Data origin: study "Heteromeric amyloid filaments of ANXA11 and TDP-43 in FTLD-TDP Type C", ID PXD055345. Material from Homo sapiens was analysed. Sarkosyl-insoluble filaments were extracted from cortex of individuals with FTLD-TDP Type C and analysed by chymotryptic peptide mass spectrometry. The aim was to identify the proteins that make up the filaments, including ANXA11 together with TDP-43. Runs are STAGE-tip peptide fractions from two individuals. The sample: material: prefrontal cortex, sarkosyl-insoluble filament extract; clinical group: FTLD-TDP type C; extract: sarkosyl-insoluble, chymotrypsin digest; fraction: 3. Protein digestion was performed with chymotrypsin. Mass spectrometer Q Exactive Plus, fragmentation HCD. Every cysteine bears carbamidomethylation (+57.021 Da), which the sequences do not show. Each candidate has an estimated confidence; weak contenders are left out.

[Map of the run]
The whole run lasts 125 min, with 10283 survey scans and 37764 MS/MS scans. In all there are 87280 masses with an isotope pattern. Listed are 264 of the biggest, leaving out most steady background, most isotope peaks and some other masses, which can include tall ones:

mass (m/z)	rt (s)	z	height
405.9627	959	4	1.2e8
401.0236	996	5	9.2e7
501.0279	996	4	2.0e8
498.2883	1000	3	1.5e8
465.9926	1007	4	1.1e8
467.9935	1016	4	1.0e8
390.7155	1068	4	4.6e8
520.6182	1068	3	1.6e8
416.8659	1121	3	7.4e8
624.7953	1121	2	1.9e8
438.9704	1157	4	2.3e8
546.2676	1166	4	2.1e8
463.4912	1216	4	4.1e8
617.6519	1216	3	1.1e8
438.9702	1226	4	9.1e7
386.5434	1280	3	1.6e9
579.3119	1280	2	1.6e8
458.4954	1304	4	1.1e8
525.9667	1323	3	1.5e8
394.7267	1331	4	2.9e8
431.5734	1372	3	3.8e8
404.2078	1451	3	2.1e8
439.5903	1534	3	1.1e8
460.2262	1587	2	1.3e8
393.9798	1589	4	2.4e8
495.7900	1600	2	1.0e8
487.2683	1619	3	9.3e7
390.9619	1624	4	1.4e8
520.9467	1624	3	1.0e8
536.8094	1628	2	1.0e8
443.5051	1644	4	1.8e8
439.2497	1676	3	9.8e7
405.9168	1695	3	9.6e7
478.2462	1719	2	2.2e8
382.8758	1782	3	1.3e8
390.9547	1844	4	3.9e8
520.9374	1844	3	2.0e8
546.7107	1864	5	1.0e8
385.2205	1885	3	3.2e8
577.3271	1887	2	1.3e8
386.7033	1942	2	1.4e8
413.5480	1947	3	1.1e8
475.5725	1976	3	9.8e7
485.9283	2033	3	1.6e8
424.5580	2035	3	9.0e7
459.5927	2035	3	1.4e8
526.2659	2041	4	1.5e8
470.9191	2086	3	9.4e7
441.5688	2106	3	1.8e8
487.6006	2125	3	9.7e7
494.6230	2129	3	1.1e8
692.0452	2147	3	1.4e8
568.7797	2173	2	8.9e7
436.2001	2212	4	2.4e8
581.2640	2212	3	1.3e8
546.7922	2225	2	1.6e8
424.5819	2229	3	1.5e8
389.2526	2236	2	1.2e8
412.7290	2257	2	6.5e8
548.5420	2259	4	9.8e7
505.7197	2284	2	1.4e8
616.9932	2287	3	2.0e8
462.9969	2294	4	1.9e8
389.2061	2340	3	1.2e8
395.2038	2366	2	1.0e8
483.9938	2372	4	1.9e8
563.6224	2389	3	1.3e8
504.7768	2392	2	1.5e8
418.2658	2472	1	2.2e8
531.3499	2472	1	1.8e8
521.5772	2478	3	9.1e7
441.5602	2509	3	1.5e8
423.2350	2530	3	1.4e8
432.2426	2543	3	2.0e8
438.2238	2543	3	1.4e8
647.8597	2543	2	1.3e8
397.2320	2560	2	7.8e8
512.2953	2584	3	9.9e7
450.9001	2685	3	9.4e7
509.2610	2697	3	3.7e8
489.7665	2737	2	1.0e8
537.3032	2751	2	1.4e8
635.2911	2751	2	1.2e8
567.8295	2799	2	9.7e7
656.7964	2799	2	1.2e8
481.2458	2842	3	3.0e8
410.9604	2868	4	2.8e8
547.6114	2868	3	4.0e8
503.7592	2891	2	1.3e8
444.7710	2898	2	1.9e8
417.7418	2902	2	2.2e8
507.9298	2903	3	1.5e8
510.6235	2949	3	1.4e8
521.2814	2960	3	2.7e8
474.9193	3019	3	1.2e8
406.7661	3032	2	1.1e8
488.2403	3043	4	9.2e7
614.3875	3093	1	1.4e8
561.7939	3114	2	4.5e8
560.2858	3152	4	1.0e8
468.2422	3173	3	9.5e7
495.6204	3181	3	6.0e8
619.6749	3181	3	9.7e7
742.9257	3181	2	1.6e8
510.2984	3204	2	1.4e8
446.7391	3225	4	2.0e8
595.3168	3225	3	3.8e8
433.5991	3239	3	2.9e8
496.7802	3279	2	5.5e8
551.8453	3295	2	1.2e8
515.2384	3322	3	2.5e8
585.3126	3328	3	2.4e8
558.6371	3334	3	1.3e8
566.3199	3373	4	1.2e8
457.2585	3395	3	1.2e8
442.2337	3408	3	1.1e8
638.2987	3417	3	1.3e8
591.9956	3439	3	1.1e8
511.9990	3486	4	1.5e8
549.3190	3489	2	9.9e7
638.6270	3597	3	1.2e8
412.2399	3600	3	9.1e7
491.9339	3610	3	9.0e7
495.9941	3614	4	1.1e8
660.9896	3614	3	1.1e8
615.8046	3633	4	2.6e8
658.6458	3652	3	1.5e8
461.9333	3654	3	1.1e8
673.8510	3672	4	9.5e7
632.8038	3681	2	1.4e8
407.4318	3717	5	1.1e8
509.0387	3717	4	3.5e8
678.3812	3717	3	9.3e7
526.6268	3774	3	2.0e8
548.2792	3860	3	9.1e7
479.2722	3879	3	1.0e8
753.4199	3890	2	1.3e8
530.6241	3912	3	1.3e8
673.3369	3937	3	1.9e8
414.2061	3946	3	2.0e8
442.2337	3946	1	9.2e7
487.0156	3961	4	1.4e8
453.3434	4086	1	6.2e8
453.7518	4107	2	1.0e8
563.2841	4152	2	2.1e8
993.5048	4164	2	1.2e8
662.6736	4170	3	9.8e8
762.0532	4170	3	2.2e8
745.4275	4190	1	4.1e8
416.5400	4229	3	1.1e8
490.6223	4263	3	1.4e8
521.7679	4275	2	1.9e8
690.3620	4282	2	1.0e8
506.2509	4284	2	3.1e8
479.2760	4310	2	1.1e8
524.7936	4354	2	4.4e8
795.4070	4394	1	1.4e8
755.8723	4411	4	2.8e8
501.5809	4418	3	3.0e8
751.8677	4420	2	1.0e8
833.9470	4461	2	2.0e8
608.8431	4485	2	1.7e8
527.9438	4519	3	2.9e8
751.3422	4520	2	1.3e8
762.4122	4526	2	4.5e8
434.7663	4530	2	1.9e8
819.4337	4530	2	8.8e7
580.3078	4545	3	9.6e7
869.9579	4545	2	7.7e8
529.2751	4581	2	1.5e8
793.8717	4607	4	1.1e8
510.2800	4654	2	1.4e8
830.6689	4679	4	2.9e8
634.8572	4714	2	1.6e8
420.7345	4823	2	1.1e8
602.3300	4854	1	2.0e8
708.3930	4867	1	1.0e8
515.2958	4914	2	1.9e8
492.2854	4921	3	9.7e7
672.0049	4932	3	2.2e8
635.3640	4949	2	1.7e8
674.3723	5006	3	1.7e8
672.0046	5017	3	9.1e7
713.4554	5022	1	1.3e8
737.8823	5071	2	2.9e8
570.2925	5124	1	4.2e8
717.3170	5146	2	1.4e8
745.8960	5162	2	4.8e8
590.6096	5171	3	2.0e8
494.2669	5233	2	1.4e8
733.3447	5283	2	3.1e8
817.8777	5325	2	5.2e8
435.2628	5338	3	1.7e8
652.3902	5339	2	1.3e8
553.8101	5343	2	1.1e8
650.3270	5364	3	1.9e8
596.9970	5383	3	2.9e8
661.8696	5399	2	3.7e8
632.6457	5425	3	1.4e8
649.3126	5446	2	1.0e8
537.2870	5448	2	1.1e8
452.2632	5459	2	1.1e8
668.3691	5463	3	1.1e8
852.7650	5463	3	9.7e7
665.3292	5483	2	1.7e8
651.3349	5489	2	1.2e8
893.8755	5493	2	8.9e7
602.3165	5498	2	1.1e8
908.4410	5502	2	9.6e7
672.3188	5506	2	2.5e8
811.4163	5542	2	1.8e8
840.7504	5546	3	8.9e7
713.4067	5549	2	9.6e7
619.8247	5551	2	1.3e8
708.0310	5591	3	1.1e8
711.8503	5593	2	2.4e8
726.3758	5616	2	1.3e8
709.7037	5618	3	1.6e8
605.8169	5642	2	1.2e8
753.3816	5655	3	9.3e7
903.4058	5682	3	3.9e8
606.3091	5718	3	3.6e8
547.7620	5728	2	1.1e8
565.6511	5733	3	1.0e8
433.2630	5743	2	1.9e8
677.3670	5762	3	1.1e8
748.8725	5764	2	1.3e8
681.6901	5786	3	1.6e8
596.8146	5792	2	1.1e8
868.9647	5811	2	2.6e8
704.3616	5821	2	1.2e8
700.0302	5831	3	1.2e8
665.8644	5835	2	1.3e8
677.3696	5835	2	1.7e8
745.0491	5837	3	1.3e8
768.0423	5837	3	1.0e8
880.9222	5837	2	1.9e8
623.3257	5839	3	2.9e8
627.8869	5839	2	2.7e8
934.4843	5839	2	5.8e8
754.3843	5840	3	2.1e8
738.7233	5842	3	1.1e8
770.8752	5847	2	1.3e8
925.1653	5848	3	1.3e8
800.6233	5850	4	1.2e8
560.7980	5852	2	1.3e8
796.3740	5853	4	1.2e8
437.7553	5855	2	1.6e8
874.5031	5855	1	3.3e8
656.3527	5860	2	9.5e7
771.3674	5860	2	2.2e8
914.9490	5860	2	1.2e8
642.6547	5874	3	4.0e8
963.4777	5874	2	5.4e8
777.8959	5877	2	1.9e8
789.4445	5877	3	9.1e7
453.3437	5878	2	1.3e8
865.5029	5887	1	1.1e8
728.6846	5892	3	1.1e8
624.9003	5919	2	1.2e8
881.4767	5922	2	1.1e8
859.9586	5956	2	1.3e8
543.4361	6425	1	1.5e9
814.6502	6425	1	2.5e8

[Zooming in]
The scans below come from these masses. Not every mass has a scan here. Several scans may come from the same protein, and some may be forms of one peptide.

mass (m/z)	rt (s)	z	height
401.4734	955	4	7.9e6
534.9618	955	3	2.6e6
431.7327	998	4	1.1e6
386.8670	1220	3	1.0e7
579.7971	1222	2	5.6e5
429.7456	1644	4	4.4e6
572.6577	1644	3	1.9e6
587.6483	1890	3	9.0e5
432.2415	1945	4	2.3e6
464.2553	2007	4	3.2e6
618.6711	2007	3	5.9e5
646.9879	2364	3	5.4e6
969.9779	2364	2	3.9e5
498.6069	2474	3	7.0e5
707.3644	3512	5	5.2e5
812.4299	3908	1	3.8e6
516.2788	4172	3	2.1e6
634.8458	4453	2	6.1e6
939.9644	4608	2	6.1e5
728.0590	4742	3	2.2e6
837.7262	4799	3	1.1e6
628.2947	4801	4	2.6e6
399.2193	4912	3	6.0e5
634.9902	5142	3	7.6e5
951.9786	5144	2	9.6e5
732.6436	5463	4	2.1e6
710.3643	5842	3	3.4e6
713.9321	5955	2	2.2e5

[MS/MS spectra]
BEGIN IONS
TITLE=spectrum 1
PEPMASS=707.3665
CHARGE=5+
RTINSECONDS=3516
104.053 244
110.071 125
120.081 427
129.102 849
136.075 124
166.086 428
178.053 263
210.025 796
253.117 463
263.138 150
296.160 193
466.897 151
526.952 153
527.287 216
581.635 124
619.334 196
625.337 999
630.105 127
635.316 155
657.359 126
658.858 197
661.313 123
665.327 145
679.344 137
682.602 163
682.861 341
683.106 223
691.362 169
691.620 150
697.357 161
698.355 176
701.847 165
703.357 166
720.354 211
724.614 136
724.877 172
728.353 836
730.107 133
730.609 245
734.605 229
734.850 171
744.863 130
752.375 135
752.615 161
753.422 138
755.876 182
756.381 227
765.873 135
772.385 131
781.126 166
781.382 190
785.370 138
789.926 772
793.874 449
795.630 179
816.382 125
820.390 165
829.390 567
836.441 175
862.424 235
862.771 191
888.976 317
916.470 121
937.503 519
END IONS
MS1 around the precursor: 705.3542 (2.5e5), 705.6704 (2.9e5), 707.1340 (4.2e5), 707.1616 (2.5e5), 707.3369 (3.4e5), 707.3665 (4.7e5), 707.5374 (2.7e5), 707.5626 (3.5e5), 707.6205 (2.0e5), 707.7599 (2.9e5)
Peptide matches:
  RGSLKDPAGCLNEGMAPPTPPKNPEEEQKAKAL via the M+2 peak (confidence 90%)
From: Kalirin (KALRN, O60229)
Ion assignments: 104.05 [imm(M)]; 296.16 [int. PPT]; 466.90 [b13³⁺]; 526.95 [y14³⁺]; 527.29 [y14³⁺ 13C]; 625.34 [y17³⁺]; 635.32 [b12²⁺]; 703.36 [prec-H2O⁵⁺]; 728.35 [b14²⁺]; 789.93 [y14²⁺]; 793.87 [b15²⁺]; 820.39 [b16-H2O²⁺]; 829.39 [b16²⁺]; 888.98 [y16²⁺]; 937.50 [y17²⁺]

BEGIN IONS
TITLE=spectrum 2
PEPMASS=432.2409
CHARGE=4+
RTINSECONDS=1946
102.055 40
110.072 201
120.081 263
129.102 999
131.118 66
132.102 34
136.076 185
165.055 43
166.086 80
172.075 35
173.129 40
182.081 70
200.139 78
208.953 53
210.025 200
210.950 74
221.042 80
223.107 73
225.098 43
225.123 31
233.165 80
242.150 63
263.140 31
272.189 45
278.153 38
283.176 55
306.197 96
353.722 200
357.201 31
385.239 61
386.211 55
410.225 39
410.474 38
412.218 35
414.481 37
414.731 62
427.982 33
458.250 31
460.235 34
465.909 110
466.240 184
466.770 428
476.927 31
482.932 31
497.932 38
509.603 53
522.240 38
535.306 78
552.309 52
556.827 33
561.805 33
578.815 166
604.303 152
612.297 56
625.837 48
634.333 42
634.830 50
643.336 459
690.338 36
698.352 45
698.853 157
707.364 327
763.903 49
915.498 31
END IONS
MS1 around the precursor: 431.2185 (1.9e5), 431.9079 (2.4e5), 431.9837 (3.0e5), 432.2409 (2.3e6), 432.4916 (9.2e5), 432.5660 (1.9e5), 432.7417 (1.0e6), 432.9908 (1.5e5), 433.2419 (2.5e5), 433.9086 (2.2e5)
Peptide matches:
  AKIQESHPELRRVY (confidence 99%)
From: Sideroflexin-1 (SFXN1, Q9H9B4)
Ion assignments: 102.06 [imm(E)]; 110.07 [imm(H)]; 136.08 [imm(Y)]; 182.08 [y1]; 200.14 [b2]; 225.10 [int. SH]; 242.15 [int. IQ]; 263.14 [y2-H2O]; 353.72 [y5²⁺]; 357.20 [y8³⁺]; 386.21 [y9³⁺]; 414.48 [y13⁴⁺]; 414.73 [y13⁴⁺ 13C]; 427.98 [prec-NH3⁴⁺]; 466.77 [y7²⁺]; 509.60 [y12³⁺]; 552.31 [y13³⁺]; 578.82 [y9²⁺]; 634.33 [y10-H2O²⁺]; 634.83 [y10-H2O²⁺ 13C]; 643.34 [y10²⁺]; 698.85 [y11-NH3²⁺]; 707.36 [y11²⁺]; 763.90 [y12²⁺]; 915.50 [y7-NH3]

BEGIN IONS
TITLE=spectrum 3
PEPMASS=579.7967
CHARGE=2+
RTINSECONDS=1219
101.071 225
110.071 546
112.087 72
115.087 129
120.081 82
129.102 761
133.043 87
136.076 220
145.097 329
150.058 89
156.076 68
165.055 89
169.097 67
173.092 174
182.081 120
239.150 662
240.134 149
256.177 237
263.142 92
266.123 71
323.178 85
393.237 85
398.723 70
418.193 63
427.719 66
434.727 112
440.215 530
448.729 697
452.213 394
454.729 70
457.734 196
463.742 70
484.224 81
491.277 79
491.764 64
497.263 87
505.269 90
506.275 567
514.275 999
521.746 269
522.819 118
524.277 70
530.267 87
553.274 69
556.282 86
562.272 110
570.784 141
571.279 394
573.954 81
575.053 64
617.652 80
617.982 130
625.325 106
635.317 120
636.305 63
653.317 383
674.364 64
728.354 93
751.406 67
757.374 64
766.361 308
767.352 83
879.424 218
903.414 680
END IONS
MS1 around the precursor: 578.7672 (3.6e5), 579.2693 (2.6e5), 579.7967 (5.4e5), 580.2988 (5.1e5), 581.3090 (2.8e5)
Peptide matches:
  VRHMESRIM (confidence 99%)
From: Protein NipSnap homolog 1 (NIPSNAP1, Q9BPW8)
Ion assignments: 110.07 [imm(H)]; 112.09 [imm(R-NH3)]; 150.06 [y1]; 239.15 [b2-NH3]; 256.18 [b2]; 263.14 [y2]; 393.24 [b3]; 440.22 [b7-NH3²⁺]; 448.73 [b7²⁺]; 452.21 [y7²⁺]; 505.27 [b8²⁺]; 506.28 [y4]; 521.75 [y8-NH3²⁺]; 524.28 [b4]; 530.27 [y8²⁺]; 570.78 [prec-H2O²⁺]; 571.28 [prec-NH3²⁺]; 625.33 [a5]; 635.32 [y5]; 653.32 [b5]; 766.36 [y6]; 879.42 [b7-NH3]; 903.41 [y7]

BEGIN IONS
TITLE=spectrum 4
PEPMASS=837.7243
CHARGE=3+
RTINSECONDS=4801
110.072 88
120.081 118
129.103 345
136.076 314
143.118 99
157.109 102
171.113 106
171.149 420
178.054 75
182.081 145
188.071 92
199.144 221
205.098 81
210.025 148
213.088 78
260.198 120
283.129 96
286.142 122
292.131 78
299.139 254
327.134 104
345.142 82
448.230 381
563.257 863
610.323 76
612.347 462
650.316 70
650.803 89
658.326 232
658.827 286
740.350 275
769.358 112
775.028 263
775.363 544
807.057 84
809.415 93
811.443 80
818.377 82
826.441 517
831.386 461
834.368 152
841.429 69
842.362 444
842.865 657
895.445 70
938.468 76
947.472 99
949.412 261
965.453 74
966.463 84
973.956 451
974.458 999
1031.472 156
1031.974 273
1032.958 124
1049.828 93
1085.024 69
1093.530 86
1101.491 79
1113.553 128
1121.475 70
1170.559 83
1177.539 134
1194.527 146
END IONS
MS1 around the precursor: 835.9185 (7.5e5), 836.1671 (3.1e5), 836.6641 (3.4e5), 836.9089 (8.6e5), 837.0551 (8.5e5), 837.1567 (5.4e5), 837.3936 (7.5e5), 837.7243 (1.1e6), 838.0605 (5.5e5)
Peptide matches:
  RIGVADVDMSRDSCIGVDDRSW via the M+2 peak (confidence 90%)
From: SPRY domain-containing protein 4 (SPRYD4, Q8WW59)
Ion assignments: 205.10 [y1]; 286.14 [int. VAD]; 292.13 [y2]; 448.23 [y3]; 563.26 [y4]; 612.35 [b6]; 658.33 [b12²⁺]; 658.83 [b12²⁺ 13C]; 809.42 [b8-NH3]; 826.44 [b8]; 831.39 [prec-NH3³⁺]; 834.37 [y7]; 842.36 [y14²⁺]; 842.87 [y14²⁺ 13C]; 949.41 [y16²⁺]; 965.45 [b18-NH3²⁺]; 973.96 [b18²⁺]; 974.46 [b18²⁺ 13C]; 1031.47 [b19²⁺]; 1031.97 [b19²⁺ 13C]; 1194.53 [y10]

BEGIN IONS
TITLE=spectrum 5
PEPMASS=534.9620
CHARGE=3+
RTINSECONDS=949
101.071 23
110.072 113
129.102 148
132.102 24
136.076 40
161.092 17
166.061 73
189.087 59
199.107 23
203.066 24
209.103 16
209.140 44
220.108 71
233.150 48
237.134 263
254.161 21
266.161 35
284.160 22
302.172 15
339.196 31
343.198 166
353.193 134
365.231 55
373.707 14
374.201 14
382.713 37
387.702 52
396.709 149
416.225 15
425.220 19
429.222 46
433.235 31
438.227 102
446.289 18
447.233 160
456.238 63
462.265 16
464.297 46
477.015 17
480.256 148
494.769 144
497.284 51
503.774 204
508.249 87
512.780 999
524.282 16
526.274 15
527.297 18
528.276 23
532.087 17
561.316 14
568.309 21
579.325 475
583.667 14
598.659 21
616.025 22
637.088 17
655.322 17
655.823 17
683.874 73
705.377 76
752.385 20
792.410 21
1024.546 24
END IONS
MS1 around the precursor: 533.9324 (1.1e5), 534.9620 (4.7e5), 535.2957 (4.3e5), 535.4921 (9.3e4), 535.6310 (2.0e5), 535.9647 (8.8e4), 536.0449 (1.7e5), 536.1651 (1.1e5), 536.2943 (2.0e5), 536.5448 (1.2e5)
Peptide matches:
  VHKVDPRKDAHSTL (confidence 99%)
From: Protein NipSnap homolog 1 (NIPSNAP1, Q9BPW8)
Ion assignments: 110.07 [imm(H)]; 132.10 [y1]; 161.09 [int. ST-CO]; 189.09 [int. ST]; 209.10 [int. AH]; 209.14 [a2]; 233.15 [y2]; 237.13 [b2]; 254.16 [int. PR]; 266.16 [int. HK]; 302.17 [y3-H2O]; 343.20 [int. KVD]; 365.23 [b3]; 446.29 [b4-H2O]; 464.30 [b4]; 480.26 [int. HKVD]; 497.28 [int. DPRK]; 503.77 [y9-H2O²⁺]; 512.78 [y9²⁺]; 528.28 [y5]; 561.32 [b5-H2O]; 579.33 [b5]; 683.87 [y12²⁺]; 705.38 [int. PRKDAH]; 1024.55 [y9]

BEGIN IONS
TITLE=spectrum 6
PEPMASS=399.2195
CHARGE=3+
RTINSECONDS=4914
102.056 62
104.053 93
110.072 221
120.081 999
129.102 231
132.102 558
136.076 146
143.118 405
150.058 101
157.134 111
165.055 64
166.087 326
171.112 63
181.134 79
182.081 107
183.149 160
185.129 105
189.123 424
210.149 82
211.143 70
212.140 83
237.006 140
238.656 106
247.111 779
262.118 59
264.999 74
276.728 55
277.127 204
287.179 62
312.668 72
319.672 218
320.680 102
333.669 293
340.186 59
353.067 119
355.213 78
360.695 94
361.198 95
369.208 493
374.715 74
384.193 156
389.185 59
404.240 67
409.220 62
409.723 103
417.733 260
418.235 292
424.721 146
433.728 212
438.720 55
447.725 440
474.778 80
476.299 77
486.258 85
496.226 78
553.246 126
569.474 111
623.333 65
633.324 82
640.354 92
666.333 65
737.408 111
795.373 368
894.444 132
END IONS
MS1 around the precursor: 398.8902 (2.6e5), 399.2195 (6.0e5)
Peptide matches:
  SRDHGLEVLGL (confidence 99%)
From: Tudor-interacting repair regulator protein (NUDT16L1, Q9BRJ7)
Ion assignments: 102.06 [imm(E)]; 110.07 [imm(H)]; 132.10 [y1]; 171.11 [y2-H2O]; 189.12 [y2]; 277.13 [b5²⁺]; 333.67 [b6²⁺]; 389.19 [b7-H2O²⁺]; 438.72 [b8-H2O²⁺]; 447.73 [b8²⁺]; 496.23 [b4]; 553.25 [b5]; 666.33 [b6]; 795.37 [b7]; 894.44 [b8]

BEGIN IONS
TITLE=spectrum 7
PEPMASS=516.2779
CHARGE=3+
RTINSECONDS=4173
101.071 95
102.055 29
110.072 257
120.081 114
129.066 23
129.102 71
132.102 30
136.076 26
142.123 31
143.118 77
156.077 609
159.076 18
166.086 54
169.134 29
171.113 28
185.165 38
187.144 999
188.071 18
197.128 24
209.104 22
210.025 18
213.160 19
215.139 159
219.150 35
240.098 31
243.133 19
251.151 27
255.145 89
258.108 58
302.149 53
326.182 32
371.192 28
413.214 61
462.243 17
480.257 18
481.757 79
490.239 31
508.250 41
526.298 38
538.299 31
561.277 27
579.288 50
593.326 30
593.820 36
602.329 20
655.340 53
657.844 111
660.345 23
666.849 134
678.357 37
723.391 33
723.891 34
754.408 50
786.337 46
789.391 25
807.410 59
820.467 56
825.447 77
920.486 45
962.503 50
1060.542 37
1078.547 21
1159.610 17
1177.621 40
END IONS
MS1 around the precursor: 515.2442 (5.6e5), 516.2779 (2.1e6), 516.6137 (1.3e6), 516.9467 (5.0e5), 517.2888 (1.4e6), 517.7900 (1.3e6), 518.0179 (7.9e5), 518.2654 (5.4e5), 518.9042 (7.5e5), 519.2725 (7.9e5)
Peptide matches:
  TLEQLHAVEISAVH (confidence 99%)
From: Tudor-interacting repair regulator protein (NUDT16L1, Q9BRJ7)
Ion assignments: 101.07 [imm(Q)]; 102.06 [imm(E)]; 110.07 [imm(H)]; 143.12 [int. AV-CO]; 156.08 [y1]; 159.08 [int. SA]; 171.11 [int. AV]; 187.14 [a2]; 197.13 [b2-H2O]; 209.10 [int. HA]; 215.14 [b2]; 240.10 [int. EQ-H2O]; 243.13 [int. LE]; 251.15 [int. LH]; 255.15 [y2]; 258.11 [int. EQ]; 326.18 [y3]; 371.19 [int. LEQ]; 413.21 [y4]; 481.76 [y9²⁺]; 508.25 [int. EQLH]; 526.30 [y5]; 538.30 [y10²⁺]; 593.33 [y11-H2O²⁺]; 593.82 [y11-NH3²⁺]; 602.33 [y11²⁺]; 655.34 [y6]; 657.84 [y12-H2O²⁺]; 666.85 [y12²⁺]; 723.39 [y13²⁺]; 723.89 [y13²⁺ 13C]; 754.41 [y7]; 825.45 [y8]; 962.50 [y9]

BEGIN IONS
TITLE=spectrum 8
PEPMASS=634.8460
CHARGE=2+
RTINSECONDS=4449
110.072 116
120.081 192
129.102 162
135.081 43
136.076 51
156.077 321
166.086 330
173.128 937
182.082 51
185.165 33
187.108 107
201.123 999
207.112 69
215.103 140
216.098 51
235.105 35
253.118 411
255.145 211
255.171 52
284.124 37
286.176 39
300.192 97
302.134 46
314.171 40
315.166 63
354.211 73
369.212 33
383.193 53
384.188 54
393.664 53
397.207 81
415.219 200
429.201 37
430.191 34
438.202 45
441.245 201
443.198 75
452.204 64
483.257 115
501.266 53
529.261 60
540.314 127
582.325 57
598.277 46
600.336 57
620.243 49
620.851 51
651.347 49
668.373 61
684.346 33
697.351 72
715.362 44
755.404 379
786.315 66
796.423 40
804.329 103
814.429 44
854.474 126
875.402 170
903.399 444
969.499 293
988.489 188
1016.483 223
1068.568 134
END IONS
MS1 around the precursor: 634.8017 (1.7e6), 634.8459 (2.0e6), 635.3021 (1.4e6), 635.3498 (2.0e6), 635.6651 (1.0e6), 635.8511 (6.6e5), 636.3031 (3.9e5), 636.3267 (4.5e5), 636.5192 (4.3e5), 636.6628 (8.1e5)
Peptide matches:
  SLVDVSQVSVVH (confidence 99%)
From: SPRY domain-containing protein 4 (SPRYD4, Q8WW59)
Ion assignments: 110.07 [imm(H)]; 156.08 [y1]; 173.13 [a2]; 187.11 [int. VS]; 201.12 [b2]; 215.10 [int. VD]; 216.10 [int. SQ]; 255.15 [y2]; 284.12 [int. DVS-H2O]; 286.18 [int. VSV]; 300.19 [b3]; 302.13 [int. DVS]; 314.17 [int. VDV]; 315.17 [int. VSQ]; 354.21 [y3]; 397.21 [b4-H2O]; 415.22 [b4]; 430.19 [int. DVSQ]; 441.25 [y4]; 540.31 [y5]; 582.33 [y11-H2O²⁺]; 651.35 [y6-NH3]; 668.37 [y6]; 755.40 [y7]; 854.47 [y8]; 969.50 [y9]; 1068.57 [y10]

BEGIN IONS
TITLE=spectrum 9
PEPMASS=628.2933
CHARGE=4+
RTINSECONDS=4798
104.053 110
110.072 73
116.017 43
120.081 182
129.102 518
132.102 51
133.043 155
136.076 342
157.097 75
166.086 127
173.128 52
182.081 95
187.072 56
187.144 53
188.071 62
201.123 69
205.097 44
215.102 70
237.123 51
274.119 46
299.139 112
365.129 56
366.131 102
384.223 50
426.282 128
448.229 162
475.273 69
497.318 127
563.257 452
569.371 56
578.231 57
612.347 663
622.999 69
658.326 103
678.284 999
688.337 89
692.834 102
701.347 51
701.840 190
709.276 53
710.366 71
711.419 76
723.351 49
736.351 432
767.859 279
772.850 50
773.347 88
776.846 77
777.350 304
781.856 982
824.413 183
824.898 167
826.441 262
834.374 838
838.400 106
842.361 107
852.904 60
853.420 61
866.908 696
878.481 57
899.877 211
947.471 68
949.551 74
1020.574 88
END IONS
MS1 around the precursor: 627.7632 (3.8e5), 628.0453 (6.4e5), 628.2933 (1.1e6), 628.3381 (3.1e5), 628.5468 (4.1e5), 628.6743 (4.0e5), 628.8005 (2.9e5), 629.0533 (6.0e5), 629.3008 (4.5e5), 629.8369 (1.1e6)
Peptide matches:
  RIGVADVDMSRDSCIGVDDRSW via the M+1 peak (confidence 99%)
From: SPRY domain-containing protein 4 (SPRYD4, Q8WW59)
Ion assignments: 104.05 [imm(M)]; 129.10 [int. GV-CO]; 133.04 [imm(C(cam))]; 157.10 [int. GV]; 187.07 [int. AD]; 205.10 [y1]; 215.10 [int. DV]; 274.12 [y2-H2O]; 426.28 [b4]; 448.23 [y3]; 497.32 [b5]; 563.26 [y4]; 612.35 [b6]; 658.33 [b12²⁺]; 678.28 [y5]; 692.83 [b13-H2O²⁺]; 701.84 [b13²⁺]; 711.42 [b7]; 772.85 [b14-H2O²⁺]; 773.35 [b14-NH3²⁺]; 776.85 [y13²⁺]; 777.35 [y6]; 781.86 [b14²⁺]; 826.44 [b8]; 834.37 [y7]; 838.40 [b15²⁺]; 842.36 [y14²⁺]; 866.91 [b16²⁺]; 899.88 [y15²⁺]

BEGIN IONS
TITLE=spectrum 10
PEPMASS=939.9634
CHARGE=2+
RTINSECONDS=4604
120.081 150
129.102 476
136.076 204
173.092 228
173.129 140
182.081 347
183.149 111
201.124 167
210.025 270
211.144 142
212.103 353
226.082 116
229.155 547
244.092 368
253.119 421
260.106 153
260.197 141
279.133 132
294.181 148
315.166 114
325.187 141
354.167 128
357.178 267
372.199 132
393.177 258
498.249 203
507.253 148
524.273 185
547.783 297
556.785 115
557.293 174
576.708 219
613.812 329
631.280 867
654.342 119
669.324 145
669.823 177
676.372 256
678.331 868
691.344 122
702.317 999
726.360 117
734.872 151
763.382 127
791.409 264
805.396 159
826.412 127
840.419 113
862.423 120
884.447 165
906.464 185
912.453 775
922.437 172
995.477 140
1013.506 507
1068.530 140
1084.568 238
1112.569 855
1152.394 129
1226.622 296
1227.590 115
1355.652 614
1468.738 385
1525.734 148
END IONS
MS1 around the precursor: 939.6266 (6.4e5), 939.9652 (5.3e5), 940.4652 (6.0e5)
Peptide matches:
  TNRSGDAPLTVNELGTAY (confidence 99%)
From: Sideroflexin-1 (SFXN1, Q9H9B4)
Ion assignments: 136.08 [imm(Y)]; 173.09 [int. TA]; 173.13 [int. TV-CO]; 182.08 [y1]; 183.15 [int. PL-CO]; 201.12 [int. TV]; 211.14 [int. PL]; 226.08 [int. NE-H2O]; 244.09 [int. NE]; 253.12 [y2]; 315.17 [int. TVN]; 354.17 [y3]; 357.18 [int. NEL]; 372.20 [b3]; 393.18 [y4-H2O]; 507.25 [b10²⁺]; 524.27 [y5]; 547.78 [b11-H2O²⁺]; 556.79 [b11²⁺]; 613.81 [b12²⁺]; 631.28 [b6]; 654.34 [int. PLTVNE]; 669.32 [b13-H2O²⁺]; 669.82 [b13-NH3²⁺]; 678.33 [b13²⁺]; 702.32 [b7]; 726.36 [b14-NH3²⁺]; 734.87 [b14²⁺]; 763.38 [b15²⁺]; 805.40 [b16-NH3²⁺]; 840.42 [b17-H2O²⁺]; 912.45 [b9]; 1013.51 [b10]; 1084.57 [a11]; 1112.57 [b11]; 1226.62 [b12]; 1355.65 [b13]; 1468.74 [b14]

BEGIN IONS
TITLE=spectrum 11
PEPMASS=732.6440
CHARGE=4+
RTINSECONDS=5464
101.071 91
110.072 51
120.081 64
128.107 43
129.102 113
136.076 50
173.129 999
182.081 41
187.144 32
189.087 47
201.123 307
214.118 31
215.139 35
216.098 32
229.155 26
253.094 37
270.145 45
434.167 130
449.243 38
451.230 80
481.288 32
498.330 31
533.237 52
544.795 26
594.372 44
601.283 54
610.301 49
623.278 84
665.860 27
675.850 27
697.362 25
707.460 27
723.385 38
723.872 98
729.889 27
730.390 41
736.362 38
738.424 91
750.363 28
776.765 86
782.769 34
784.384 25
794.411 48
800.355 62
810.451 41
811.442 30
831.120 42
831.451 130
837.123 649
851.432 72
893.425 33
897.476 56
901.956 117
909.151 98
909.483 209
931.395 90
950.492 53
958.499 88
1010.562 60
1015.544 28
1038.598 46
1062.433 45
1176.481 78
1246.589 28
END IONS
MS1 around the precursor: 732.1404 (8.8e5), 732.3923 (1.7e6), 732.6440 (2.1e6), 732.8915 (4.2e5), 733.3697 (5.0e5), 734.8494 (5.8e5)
Peptide matches:
  TVTDPRNILLTNEQLESARKIVHDY via the M+2 peak (confidence 99%)
From: Sideroflexin-1 (SFXN1, Q9H9B4)
Ion assignments: 101.07 [imm(Q)]; 110.07 [imm(H)]; 136.08 [imm(Y)]; 173.13 [a2]; 182.08 [y1]; 187.14 [int. LT-CO]; 201.12 [b2]; 215.14 [int. LT]; 216.10 [int. TN]; 253.09 [int. HD]; 434.17 [y3]; 449.24 [b8²⁺]; 481.29 [int. PRNI]; 533.24 [y4]; 544.80 [y9²⁺]; 594.37 [int. PRNIL]; 665.86 [y11²⁺]; 707.46 [int. PRNILL]; 729.89 [y12²⁺]; 730.39 [y12²⁺ 13C]; 794.41 [y13²⁺]; 837.12 [y21³⁺]; 851.43 [y14²⁺]; 897.48 [b8]; 901.96 [y15²⁺]; 909.15 [y23³⁺]; 909.48 [y23³⁺ 13C]; 958.50 [y16²⁺]; 1010.56 [b9]

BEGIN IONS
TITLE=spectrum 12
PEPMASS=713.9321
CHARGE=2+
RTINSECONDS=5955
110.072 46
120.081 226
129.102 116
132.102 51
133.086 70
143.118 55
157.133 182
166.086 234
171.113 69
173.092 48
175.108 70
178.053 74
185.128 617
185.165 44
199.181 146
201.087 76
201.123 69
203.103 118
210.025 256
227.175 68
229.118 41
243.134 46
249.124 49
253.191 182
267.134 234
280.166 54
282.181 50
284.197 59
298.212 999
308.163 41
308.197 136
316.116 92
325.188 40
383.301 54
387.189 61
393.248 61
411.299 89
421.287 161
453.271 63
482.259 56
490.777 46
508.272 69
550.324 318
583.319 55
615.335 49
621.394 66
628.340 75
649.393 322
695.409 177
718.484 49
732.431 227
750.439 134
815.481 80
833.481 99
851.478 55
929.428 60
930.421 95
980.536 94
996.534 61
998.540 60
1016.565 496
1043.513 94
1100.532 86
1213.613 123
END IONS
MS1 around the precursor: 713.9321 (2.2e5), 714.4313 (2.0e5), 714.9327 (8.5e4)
Peptide matches:
  ALIIPPLLEVTTF (confidence 99%)
From: Proton-coupled amino acid transporter 1 (SLC36A1, Q7Z2H8) (or a close relative)
Ion assignments: 120.08 [imm(F)]; 157.13 [a2]; 166.09 [y1]; 185.13 [b2]; 249.12 [y2-H2O]; 267.13 [y2]; 298.21 [b3]; 308.20 [int. IPP]; 383.30 [a4]; 411.30 [b4]; 453.27 [int. PLLE]; 550.32 [int. PPLLE]; 649.39 [int. PPLLEV]; 718.48 [b7]; 1016.57 [y9]

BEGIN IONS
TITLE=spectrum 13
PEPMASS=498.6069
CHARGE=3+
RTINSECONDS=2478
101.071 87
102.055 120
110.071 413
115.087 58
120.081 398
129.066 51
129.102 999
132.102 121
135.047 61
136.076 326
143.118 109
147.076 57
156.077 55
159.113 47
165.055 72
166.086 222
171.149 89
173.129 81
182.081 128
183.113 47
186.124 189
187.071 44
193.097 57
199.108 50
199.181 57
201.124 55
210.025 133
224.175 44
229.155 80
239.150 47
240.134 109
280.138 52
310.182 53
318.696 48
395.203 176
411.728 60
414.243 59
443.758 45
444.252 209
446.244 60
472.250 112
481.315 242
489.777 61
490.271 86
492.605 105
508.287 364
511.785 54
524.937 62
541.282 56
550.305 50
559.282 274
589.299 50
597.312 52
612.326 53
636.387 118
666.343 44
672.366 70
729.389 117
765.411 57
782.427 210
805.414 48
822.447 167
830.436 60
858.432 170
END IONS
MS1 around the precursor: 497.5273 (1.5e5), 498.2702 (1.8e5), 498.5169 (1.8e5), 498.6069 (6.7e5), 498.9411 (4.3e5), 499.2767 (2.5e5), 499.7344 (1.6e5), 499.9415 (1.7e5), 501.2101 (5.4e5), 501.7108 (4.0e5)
Peptide matches:
  VRTDSIGEKLGRY (confidence 99%)
From: Protein MON2 homolog (MON2, Q7Z3U7)
Ion assignments: 102.06 [imm(E)]; 120.08 [b2-NH3²⁺]; 136.08 [imm(Y)]; 182.08 [y1]; 239.15 [b2-NH3]; 310.18 [y5-NH3²⁺]; 318.70 [y5²⁺]; 395.20 [y3]; 411.73 [y7²⁺]; 472.25 [b4]; 492.61 [prec-H2O³⁺]; 508.29 [y4]; 511.79 [y9²⁺]; 550.31 [b10²⁺]; 559.28 [b5]; 636.39 [y5]; 672.37 [b6]; 729.39 [b7]; 805.41 [y7-NH3]; 822.45 [y7]; 830.44 [a8]; 858.43 [b8]

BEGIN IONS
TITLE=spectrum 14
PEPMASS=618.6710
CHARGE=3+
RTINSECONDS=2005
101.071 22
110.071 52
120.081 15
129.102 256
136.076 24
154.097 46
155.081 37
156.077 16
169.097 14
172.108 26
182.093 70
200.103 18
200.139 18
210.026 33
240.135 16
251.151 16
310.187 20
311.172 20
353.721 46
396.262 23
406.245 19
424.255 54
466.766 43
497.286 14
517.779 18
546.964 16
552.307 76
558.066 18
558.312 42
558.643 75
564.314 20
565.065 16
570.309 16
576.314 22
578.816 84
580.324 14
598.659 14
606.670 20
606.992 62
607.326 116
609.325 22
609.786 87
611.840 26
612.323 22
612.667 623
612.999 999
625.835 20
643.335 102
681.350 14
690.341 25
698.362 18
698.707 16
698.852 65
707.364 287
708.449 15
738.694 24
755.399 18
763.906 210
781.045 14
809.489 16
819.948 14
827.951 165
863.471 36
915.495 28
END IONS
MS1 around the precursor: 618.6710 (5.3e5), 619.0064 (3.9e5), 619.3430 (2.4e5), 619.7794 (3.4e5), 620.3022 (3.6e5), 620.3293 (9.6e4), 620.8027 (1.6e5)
Compared with scan 2, the neutral mass is about 128.06 Da heavier. The peaks in common include that scan's y5²⁺, y7²⁺, y9²⁺, y10²⁺, y11²⁺, y12²⁺ and y13³⁺.
Peptide matches:
  QAKIQESHPELRRVY (confidence 99%)
From: Sideroflexin-1 (SFXN1, Q9H9B4)
Ion assignments: 101.07 [a1]; 110.07 [imm(H)]; 136.08 [imm(Y)]; 172.11 [a2]; 182.09 [b2-H2O]; 200.10 [b2]; 200.14 [int. AK]; 310.19 [b3-H2O]; 311.17 [b3-NH3]; 353.72 [y5²⁺]; 424.26 [b4-NH3]; 466.77 [y7²⁺]; 552.31 [y13³⁺]; 578.82 [y9²⁺]; 612.67 [prec-H2O³⁺]; 613.00 [prec-NH3³⁺]; 643.34 [y10²⁺]; 681.35 [b6-NH3]; 698.36 [y11-H2O²⁺]; 698.85 [y11-NH3²⁺]; 707.36 [y11²⁺]; 755.40 [y12-NH3²⁺]; 763.91 [y12²⁺]; 827.95 [y13²⁺]; 863.47 [y14²⁺]; 915.50 [y7-NH3]

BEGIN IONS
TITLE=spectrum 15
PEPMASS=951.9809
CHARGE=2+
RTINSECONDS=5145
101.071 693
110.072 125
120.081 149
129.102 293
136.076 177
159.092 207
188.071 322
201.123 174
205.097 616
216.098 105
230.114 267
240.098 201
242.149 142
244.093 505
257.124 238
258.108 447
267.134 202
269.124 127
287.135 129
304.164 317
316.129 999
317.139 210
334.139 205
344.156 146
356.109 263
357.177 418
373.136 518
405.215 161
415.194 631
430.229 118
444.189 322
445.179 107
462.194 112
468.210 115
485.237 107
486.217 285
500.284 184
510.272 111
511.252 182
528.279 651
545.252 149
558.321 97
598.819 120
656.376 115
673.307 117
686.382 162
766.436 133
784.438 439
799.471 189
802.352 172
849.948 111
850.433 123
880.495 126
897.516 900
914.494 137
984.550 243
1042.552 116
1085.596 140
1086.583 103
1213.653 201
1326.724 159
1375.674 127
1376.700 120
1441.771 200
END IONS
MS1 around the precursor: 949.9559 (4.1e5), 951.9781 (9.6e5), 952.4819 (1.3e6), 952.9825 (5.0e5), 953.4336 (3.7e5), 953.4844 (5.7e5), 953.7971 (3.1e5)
Peptide matches:
  ASQQIKQISTQLDQEW (confidence 99%)
From: Kalirin (KALRN, O60229)
Ion assignments: 101.07 [imm(Q)]; 159.09 [imm(W)]; 201.12 [int. IS]; 205.10 [y1]; 216.10 [int. SQ]; 230.11 [int. TQ]; 240.10 [int. QE-H2O]; 242.15 [int. QI]; 244.09 [int. DQ]; 257.12 [int. QQ]; 258.11 [int. QE]; 269.12 [b3-H2O]; 287.14 [b3]; 316.13 [y2-H2O]; 334.14 [y2]; 344.16 [int. SQQ]; 357.18 [int. QLD]; 373.14 [int. DQE]; 415.19 [b4]; 430.23 [int. QIST]; 444.19 [y3-H2O]; 462.19 [y3]; 485.24 [int. QLDQ]; 486.22 [int. LDQE]; 500.28 [a5]; 510.27 [b5-H2O]; 511.25 [b5-NH3]; 528.28 [b5]; 598.82 [b11-NH3²⁺]; 656.38 [b6]; 784.44 [b7]; 880.50 [b8-NH3]; 897.52 [b8]; 984.55 [b9]; 1085.60 [b10]; 1213.65 [b11]; 1326.72 [b12]; 1375.67 [y11]; 1441.77 [b13]

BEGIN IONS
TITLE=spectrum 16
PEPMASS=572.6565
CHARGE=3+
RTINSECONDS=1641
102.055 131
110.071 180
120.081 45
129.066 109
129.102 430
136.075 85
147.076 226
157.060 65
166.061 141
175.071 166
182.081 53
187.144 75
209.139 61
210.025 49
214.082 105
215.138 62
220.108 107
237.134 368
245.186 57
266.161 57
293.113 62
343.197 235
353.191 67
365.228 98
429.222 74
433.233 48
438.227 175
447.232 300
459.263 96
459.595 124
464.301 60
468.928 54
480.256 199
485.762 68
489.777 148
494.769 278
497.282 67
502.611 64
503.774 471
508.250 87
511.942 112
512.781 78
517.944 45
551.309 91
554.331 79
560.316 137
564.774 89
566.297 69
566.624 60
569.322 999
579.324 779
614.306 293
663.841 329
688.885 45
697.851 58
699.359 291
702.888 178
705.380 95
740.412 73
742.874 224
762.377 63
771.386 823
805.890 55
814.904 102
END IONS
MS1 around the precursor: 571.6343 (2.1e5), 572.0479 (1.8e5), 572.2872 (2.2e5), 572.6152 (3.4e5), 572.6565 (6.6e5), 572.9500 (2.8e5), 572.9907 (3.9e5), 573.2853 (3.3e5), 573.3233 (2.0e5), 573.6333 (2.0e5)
Compared with scan 5, the neutral mass is about 113.08 Da heavier. The peaks in common include scan 5's b2, b3, b4 and b5. Moved by the same mass, divided by the ion's charge: scan 5's y1 to 245.19 (y2 here), y9²⁺ to 569.32 (y10²⁺ here), y12²⁺ to 740.41 (y13²⁺ here).
Peptide matches:
  VHKVDPRKDAHSTLL (confidence 90%)
From: Protein NipSnap homolog 1 (NIPSNAP1, Q9BPW8)
Ion assignments: 110.07 [imm(H)]; 209.14 [a2]; 237.13 [b2]; 245.19 [y2]; 343.20 [int. KVD]; 365.23 [b3]; 464.30 [b4]; 480.26 [int. HKVD]; 497.28 [int. DPRK]; 560.32 [y10-H2O²⁺]; 569.32 [y10²⁺]; 579.32 [b5]; 705.38 [int. PRKDAH]; 740.41 [y13²⁺]

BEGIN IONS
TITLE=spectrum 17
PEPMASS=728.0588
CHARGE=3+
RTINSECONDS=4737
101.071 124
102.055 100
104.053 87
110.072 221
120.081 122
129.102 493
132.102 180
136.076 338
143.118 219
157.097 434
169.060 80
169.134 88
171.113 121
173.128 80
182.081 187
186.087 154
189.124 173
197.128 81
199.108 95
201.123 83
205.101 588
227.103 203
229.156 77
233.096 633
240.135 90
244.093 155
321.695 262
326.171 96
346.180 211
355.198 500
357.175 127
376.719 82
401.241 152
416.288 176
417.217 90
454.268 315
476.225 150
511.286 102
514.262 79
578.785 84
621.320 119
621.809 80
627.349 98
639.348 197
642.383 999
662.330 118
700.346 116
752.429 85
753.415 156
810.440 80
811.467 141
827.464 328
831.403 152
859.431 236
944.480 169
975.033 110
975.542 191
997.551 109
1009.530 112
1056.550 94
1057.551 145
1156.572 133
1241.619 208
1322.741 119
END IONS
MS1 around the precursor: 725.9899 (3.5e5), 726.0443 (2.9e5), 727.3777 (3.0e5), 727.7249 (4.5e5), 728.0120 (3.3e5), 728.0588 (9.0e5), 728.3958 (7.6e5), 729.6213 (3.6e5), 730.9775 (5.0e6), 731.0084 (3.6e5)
Peptide matches:
  TMLANEKAPVEGIGQPEKVGL via the M+1 peak (confidence 99%)
From: SPRY domain-containing protein 4 (SPRYD4, Q8WW59)
Ion assignments: 101.07 [imm(Q)]; 102.06 [imm(E)]; 104.05 [imm(M)]; 129.10 [int. VG-CO]; 132.10 [y1]; 157.10 [int. VG]; 169.13 [int. PV-CO]; 171.11 [y2-H2O]; 186.09 [int. AN]; 189.12 [y2]; 197.13 [int. PV]; 199.11 [int. PE-CO]; 205.10 [a2]; 227.10 [int. PE]; 233.10 [b2]; 244.09 [int. NE]; 321.70 [y6²⁺]; 326.17 [int. PVE]; 346.18 [b3]; 355.20 [int. PEK]; 357.18 [int. EGIG]; 376.72 [y7-H2O²⁺]; 416.29 [y4]; 417.22 [b4]; 454.27 [int. PEKV]; 511.29 [int. PEKVG]; 621.32 [b12²⁺]; 642.38 [y6]; 752.43 [y7-H2O]; 753.42 [y7-NH3]; 810.44 [y8-NH3]; 827.46 [y8]; 859.43 [b8]; 975.03 [y19²⁺]; 975.54 [y19²⁺ 13C]; 1241.62 [b12]; 1322.74 [y13]

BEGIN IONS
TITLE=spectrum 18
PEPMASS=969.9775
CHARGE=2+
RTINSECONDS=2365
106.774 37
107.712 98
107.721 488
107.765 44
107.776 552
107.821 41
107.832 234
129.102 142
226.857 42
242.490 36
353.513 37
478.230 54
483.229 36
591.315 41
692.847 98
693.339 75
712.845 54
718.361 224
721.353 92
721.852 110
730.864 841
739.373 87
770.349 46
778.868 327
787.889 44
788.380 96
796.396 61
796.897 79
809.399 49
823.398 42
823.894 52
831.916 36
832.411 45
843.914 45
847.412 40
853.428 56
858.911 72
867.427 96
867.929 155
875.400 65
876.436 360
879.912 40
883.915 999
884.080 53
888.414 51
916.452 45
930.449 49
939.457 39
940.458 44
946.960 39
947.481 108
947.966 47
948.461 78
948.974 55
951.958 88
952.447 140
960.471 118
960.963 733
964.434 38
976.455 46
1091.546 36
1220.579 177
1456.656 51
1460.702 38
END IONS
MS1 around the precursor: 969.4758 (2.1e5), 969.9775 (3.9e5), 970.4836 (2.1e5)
Peptide matches:
  AYKDLQSREETRNAAW via the M+1 peak (confidence 99%)
From: Protein NipSnap homolog 1 (NIPSNAP1, Q9BPW8)
Ion assignments: 478.23 [b4]; 591.32 [b5]; 718.36 [y6]; 721.85 [y12-H2O²⁺]; 730.86 [y12²⁺]; 739.37 [b12²⁺]; 787.89 [b13-NH3²⁺]; 788.38 [y13²⁺]; 796.40 [b13²⁺]; 796.90 [b13²⁺ 13C]; 823.40 [b14-NH3²⁺]; 823.89 [b14-NH3²⁺ 13C]; 831.92 [b14²⁺]; 832.41 [b14²⁺ 13C]; 843.91 [y14-NH3²⁺]; 847.41 [y7]; 858.91 [b15-NH3²⁺]; 867.43 [b15²⁺]; 867.93 [b15²⁺ 13C]; 960.47 [prec-H2O²⁺]; 960.96 [prec-NH3²⁺]; 976.46 [y8]; 1091.55 [b9]; 1220.58 [b10]; 1460.70 [y12]

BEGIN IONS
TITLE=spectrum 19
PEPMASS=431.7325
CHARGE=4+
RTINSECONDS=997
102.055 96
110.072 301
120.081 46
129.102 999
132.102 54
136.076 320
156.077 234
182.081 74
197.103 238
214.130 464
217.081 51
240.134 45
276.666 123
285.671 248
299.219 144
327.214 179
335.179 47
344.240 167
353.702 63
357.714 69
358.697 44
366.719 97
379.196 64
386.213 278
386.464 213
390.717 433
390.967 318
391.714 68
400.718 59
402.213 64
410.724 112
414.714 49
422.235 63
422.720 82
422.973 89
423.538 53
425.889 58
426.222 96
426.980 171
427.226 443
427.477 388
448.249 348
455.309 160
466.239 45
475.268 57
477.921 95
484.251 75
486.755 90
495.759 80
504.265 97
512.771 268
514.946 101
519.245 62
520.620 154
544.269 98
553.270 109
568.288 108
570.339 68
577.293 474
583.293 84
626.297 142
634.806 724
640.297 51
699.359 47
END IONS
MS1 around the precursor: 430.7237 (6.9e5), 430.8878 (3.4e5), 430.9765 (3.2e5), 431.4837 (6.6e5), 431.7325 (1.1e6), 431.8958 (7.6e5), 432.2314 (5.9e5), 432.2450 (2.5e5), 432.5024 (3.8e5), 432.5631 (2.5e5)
Peptide matches:
  GRLKDEEIRCRKY via the M+1 peak (confidence 99%)
From: Cullin-2 (CUL2, Q13617)
Ion assignments: 102.06 [imm(E)]; 136.08 [imm(Y)]; 182.08 [y1]; 197.10 [b2-NH3]; 214.13 [b2]; 276.67 [b5-H2O²⁺]; 285.67 [b5²⁺]; 299.22 [a3]; 327.21 [b3]; 414.71 [b7²⁺]; 423.54 [y9³⁺]; 426.98 [prec-H2O⁴⁺]; 427.23 [prec-NH3⁴⁺]; 427.48 [prec-NH3⁴⁺ 13C]; 448.25 [y6²⁺]; 455.31 [b4]; 466.24 [y10³⁺]; 512.77 [y7²⁺]; 568.29 [y8-H2O²⁺]; 570.34 [b5]; 577.29 [y8²⁺]; 634.81 [y9²⁺]

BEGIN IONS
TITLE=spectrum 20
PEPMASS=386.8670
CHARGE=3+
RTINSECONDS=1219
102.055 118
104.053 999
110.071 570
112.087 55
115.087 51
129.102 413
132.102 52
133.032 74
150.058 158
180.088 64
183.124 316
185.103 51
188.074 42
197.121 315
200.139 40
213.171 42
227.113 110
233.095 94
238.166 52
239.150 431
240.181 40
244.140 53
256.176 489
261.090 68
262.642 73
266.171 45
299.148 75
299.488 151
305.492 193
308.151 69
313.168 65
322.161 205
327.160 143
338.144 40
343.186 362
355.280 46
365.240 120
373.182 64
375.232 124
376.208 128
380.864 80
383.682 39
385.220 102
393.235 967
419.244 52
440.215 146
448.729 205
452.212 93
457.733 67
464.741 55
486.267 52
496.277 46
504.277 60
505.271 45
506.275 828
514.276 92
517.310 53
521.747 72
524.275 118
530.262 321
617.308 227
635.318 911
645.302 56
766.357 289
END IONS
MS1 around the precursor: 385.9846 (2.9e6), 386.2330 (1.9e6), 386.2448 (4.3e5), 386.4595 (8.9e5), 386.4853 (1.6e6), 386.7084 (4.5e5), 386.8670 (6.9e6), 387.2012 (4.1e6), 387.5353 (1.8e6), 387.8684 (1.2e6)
Same neutral mass as scan 3, at another charge and at about the same time. The peaks in common include scan 3's b7²⁺, b8²⁺, y1, y4, y5, y6, y7²⁺ and y8²⁺.
Peptide matches:
  VRHMESRIM (confidence 99%)
From: Protein NipSnap homolog 1 (NIPSNAP1, Q9BPW8)
Ion assignments: 102.06 [imm(E)]; 104.05 [imm(M)]; 110.07 [imm(H)]; 112.09 [imm(R-NH3)]; 150.06 [y1]; 197.12 [b3²⁺]; 233.10 [int. ME-CO]; 238.17 [b2-H2O]; 239.15 [b2-NH3]; 244.14 [int. SR]; 256.18 [b2]; 261.09 [int. ME]; 262.64 [b4²⁺]; 327.16 [b5²⁺]; 365.24 [a3]; 373.18 [int. ESR]; 376.21 [b3-NH3]; 380.86 [prec-H2O³⁺]; 383.68 [y6²⁺]; 393.24 [b3]; 419.24 [y3]; 440.22 [b7-NH3²⁺]; 448.73 [b7²⁺]; 452.21 [y7²⁺]; 486.27 [int. ESRI]; 496.28 [a4]; 505.27 [b8²⁺]; 506.28 [y4]; 521.75 [y8-NH3²⁺]; 524.28 [b4]; 530.26 [y8²⁺]; 617.31 [y5-H2O]; 635.32 [y5]; 766.36 [y6]

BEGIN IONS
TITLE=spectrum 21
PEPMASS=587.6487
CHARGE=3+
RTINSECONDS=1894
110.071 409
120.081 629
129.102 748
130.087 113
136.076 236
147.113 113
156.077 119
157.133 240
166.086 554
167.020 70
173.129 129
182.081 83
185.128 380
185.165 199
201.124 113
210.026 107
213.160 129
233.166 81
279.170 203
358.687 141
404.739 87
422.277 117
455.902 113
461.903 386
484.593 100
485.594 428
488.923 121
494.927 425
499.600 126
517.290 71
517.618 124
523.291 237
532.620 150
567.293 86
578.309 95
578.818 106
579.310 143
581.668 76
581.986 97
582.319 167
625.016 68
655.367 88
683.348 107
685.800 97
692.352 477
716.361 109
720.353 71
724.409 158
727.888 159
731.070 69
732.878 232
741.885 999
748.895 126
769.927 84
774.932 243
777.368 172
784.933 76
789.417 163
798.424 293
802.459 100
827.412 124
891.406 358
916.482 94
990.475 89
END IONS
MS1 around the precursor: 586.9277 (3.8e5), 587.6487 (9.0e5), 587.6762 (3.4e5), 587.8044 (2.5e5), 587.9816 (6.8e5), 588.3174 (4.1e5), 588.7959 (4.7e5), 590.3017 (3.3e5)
Peptide matches:
  TRSNKETVKHSDVLF (confidence 90%)
From: Pyrroline-5-carboxylate reductase 2 (PYCR2, Q96C36)
Ion assignments: 110.07 [imm(H)]; 120.08 [imm(F)]; 166.09 [y1]; 279.17 [y2]; 358.69 [b6²⁺]; 523.29 [y9²⁺]; 582.32 [b10-H2O²⁺]; 683.35 [b12-H2O²⁺]; 692.35 [b12²⁺]; 716.36 [b6]; 732.88 [b13-H2O²⁺]; 741.89 [b13²⁺]; 789.42 [b14-H2O²⁺]; 798.42 [b14²⁺]; 916.48 [b8]

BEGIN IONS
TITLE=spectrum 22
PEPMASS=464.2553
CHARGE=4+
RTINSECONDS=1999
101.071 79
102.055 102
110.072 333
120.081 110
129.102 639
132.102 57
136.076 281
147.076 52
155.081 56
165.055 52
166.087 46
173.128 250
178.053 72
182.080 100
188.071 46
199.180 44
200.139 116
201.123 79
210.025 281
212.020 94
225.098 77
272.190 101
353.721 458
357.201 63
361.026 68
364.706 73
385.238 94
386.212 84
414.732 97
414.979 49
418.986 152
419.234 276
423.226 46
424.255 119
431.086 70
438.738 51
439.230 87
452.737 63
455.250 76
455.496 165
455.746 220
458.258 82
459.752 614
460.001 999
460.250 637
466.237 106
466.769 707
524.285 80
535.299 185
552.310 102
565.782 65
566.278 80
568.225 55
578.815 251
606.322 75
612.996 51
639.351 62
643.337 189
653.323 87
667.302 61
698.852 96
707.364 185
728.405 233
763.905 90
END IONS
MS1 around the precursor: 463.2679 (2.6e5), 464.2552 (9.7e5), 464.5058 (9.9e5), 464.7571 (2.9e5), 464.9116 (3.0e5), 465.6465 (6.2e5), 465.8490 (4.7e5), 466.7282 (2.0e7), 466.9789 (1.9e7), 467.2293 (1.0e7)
The same neutral mass as scan 14, at another charge and at about the same time. Shared peaks include that scan's y5²⁺, y7²⁺, y9²⁺, y10²⁺, y11²⁺, y12²⁺ and y13³⁺.
Peptide matches:
  QAKIQESHPELRRVY (confidence 99%)
From: Sideroflexin-1 (SFXN1, Q9H9B4)
Ion assignments: 101.07 [a1]; 102.06 [imm(E)]; 110.07 [imm(H)]; 136.08 [imm(Y)]; 182.08 [y1]; 200.14 [int. AK]; 225.10 [int. SH]; 353.72 [y5²⁺]; 357.20 [y8³⁺]; 386.21 [y9³⁺]; 424.26 [b4-NH3]; 452.74 [b8-H2O²⁺]; 458.26 [y7-NH3²⁺]; 459.75 [prec-H2O⁴⁺]; 460.00 [prec-NH3⁴⁺]; 460.25 [prec-NH3⁴⁺ 13C]; 466.77 [y7²⁺]; 535.30 [y8²⁺]; 552.31 [y13³⁺]; 565.78 [b10-H2O²⁺]; 566.28 [b10-NH3²⁺]; 578.82 [y9²⁺]; 643.34 [y10²⁺]; 698.85 [y11-NH3²⁺]; 707.36 [y11²⁺]; 763.91 [y12²⁺]

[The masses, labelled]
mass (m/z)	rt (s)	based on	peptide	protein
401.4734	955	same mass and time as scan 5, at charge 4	VHKVDPRKDAHSTL	NIPSNAP1
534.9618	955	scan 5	VHKVDPRKDAHSTL	NIPSNAP1
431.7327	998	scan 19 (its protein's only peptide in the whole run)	GRLKDEEIRCRKY via the M+1 peak	CUL2 (rests on one peptide)
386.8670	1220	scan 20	VRHMESRIM	NIPSNAP1
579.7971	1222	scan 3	VRHMESRIM	NIPSNAP1
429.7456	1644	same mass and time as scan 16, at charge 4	VHKVDPRKDAHSTLL	NIPSNAP1
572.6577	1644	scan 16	VHKVDPRKDAHSTLL	NIPSNAP1
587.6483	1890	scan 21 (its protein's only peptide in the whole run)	TRSNKETVKHSDVLF	PYCR2 (rests on one peptide)
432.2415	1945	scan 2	AKIQESHPELRRVY	SFXN1
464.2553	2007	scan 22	QAKIQESHPELRRVY	SFXN1
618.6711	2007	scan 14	QAKIQESHPELRRVY	SFXN1
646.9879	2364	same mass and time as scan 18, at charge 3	AYKDLQSREETRNAAW via the M+1 peak	NIPSNAP1
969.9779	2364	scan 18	AYKDLQSREETRNAAW via the M+1 peak	NIPSNAP1
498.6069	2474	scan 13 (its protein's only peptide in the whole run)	VRTDSIGEKLGRY	MON2 (rests on one peptide)
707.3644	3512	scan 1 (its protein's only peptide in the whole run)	RGSLKDPAGCLNEGMAPPTPPKNPEEEQKAKAL via the M+2 peak	KALRN (rests on one peptide)
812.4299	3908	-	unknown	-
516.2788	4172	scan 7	TLEQLHAVEISAVH	NUDT16L1
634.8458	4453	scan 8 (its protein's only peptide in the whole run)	SLVDVSQVSVVH	SPRYD4 (rests on one peptide)
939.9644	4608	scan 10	TNRSGDAPLTVNELGTAY	SFXN1
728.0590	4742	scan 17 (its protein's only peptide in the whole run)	TMLANEKAPVEGIGQPEKVGL via the M+1 peak	SPRYD4 (rests on one peptide)
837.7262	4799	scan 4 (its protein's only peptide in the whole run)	RIGVADVDMSRDSCIGVDDRSW via the M+2 peak	SPRYD4 (rests on one peptide)
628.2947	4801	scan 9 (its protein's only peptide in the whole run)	RIGVADVDMSRDSCIGVDDRSW via the M+1 peak	SPRYD4 (rests on one peptide)
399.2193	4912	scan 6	SRDHGLEVLGL	NUDT16L1
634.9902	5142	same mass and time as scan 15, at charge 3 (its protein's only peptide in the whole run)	ASQQIKQISTQLDQEW	KALRN (rests on one peptide)
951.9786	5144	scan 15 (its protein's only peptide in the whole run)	ASQQIKQISTQLDQEW	KALRN (rests on one peptide)
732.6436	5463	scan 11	TVTDPRNILLTNEQLESARKIVHDY via the M+2 peak	SFXN1
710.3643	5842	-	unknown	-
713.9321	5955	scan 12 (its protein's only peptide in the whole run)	ALIIPPLLEVTTF	SLC36A1 (or a close relative) (rests on one peptide)

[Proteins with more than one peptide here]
- Scans 1 and 15: 2 peptides of Kalirin (KALRN, O60229). These scans cover residues 385-400 and 1895-1927 of its 2986 residues.
- Scans 2, 10, 11, 14 and 22: 4 peptides of Sideroflexin-1 (SFXN1, Q9H9B4). These scans cover residues 30-54, 134-151 and 303-317 of its 322 residues.
- Scans 3, 5, 16, 18 and 20: 4 peptides of Protein NipSnap homolog 1 (NIPSNAP1, Q9BPW8). These scans cover residues 49-63, 236-251 and 267-275 of its 284 residues.
- Scans 4, 8, 9 and 17: 3 peptides of SPRY domain-containing protein 4 (SPRYD4, Q8WW59). These scans cover residues 101-122, 133-153 and 163-174 of its 207 residues.
- Scans 6 and 7: 2 peptides of Tudor-interacting repair regulator protein (NUDT16L1, Q9BRJ7). These scans cover residues 118-142 of its 211 residues.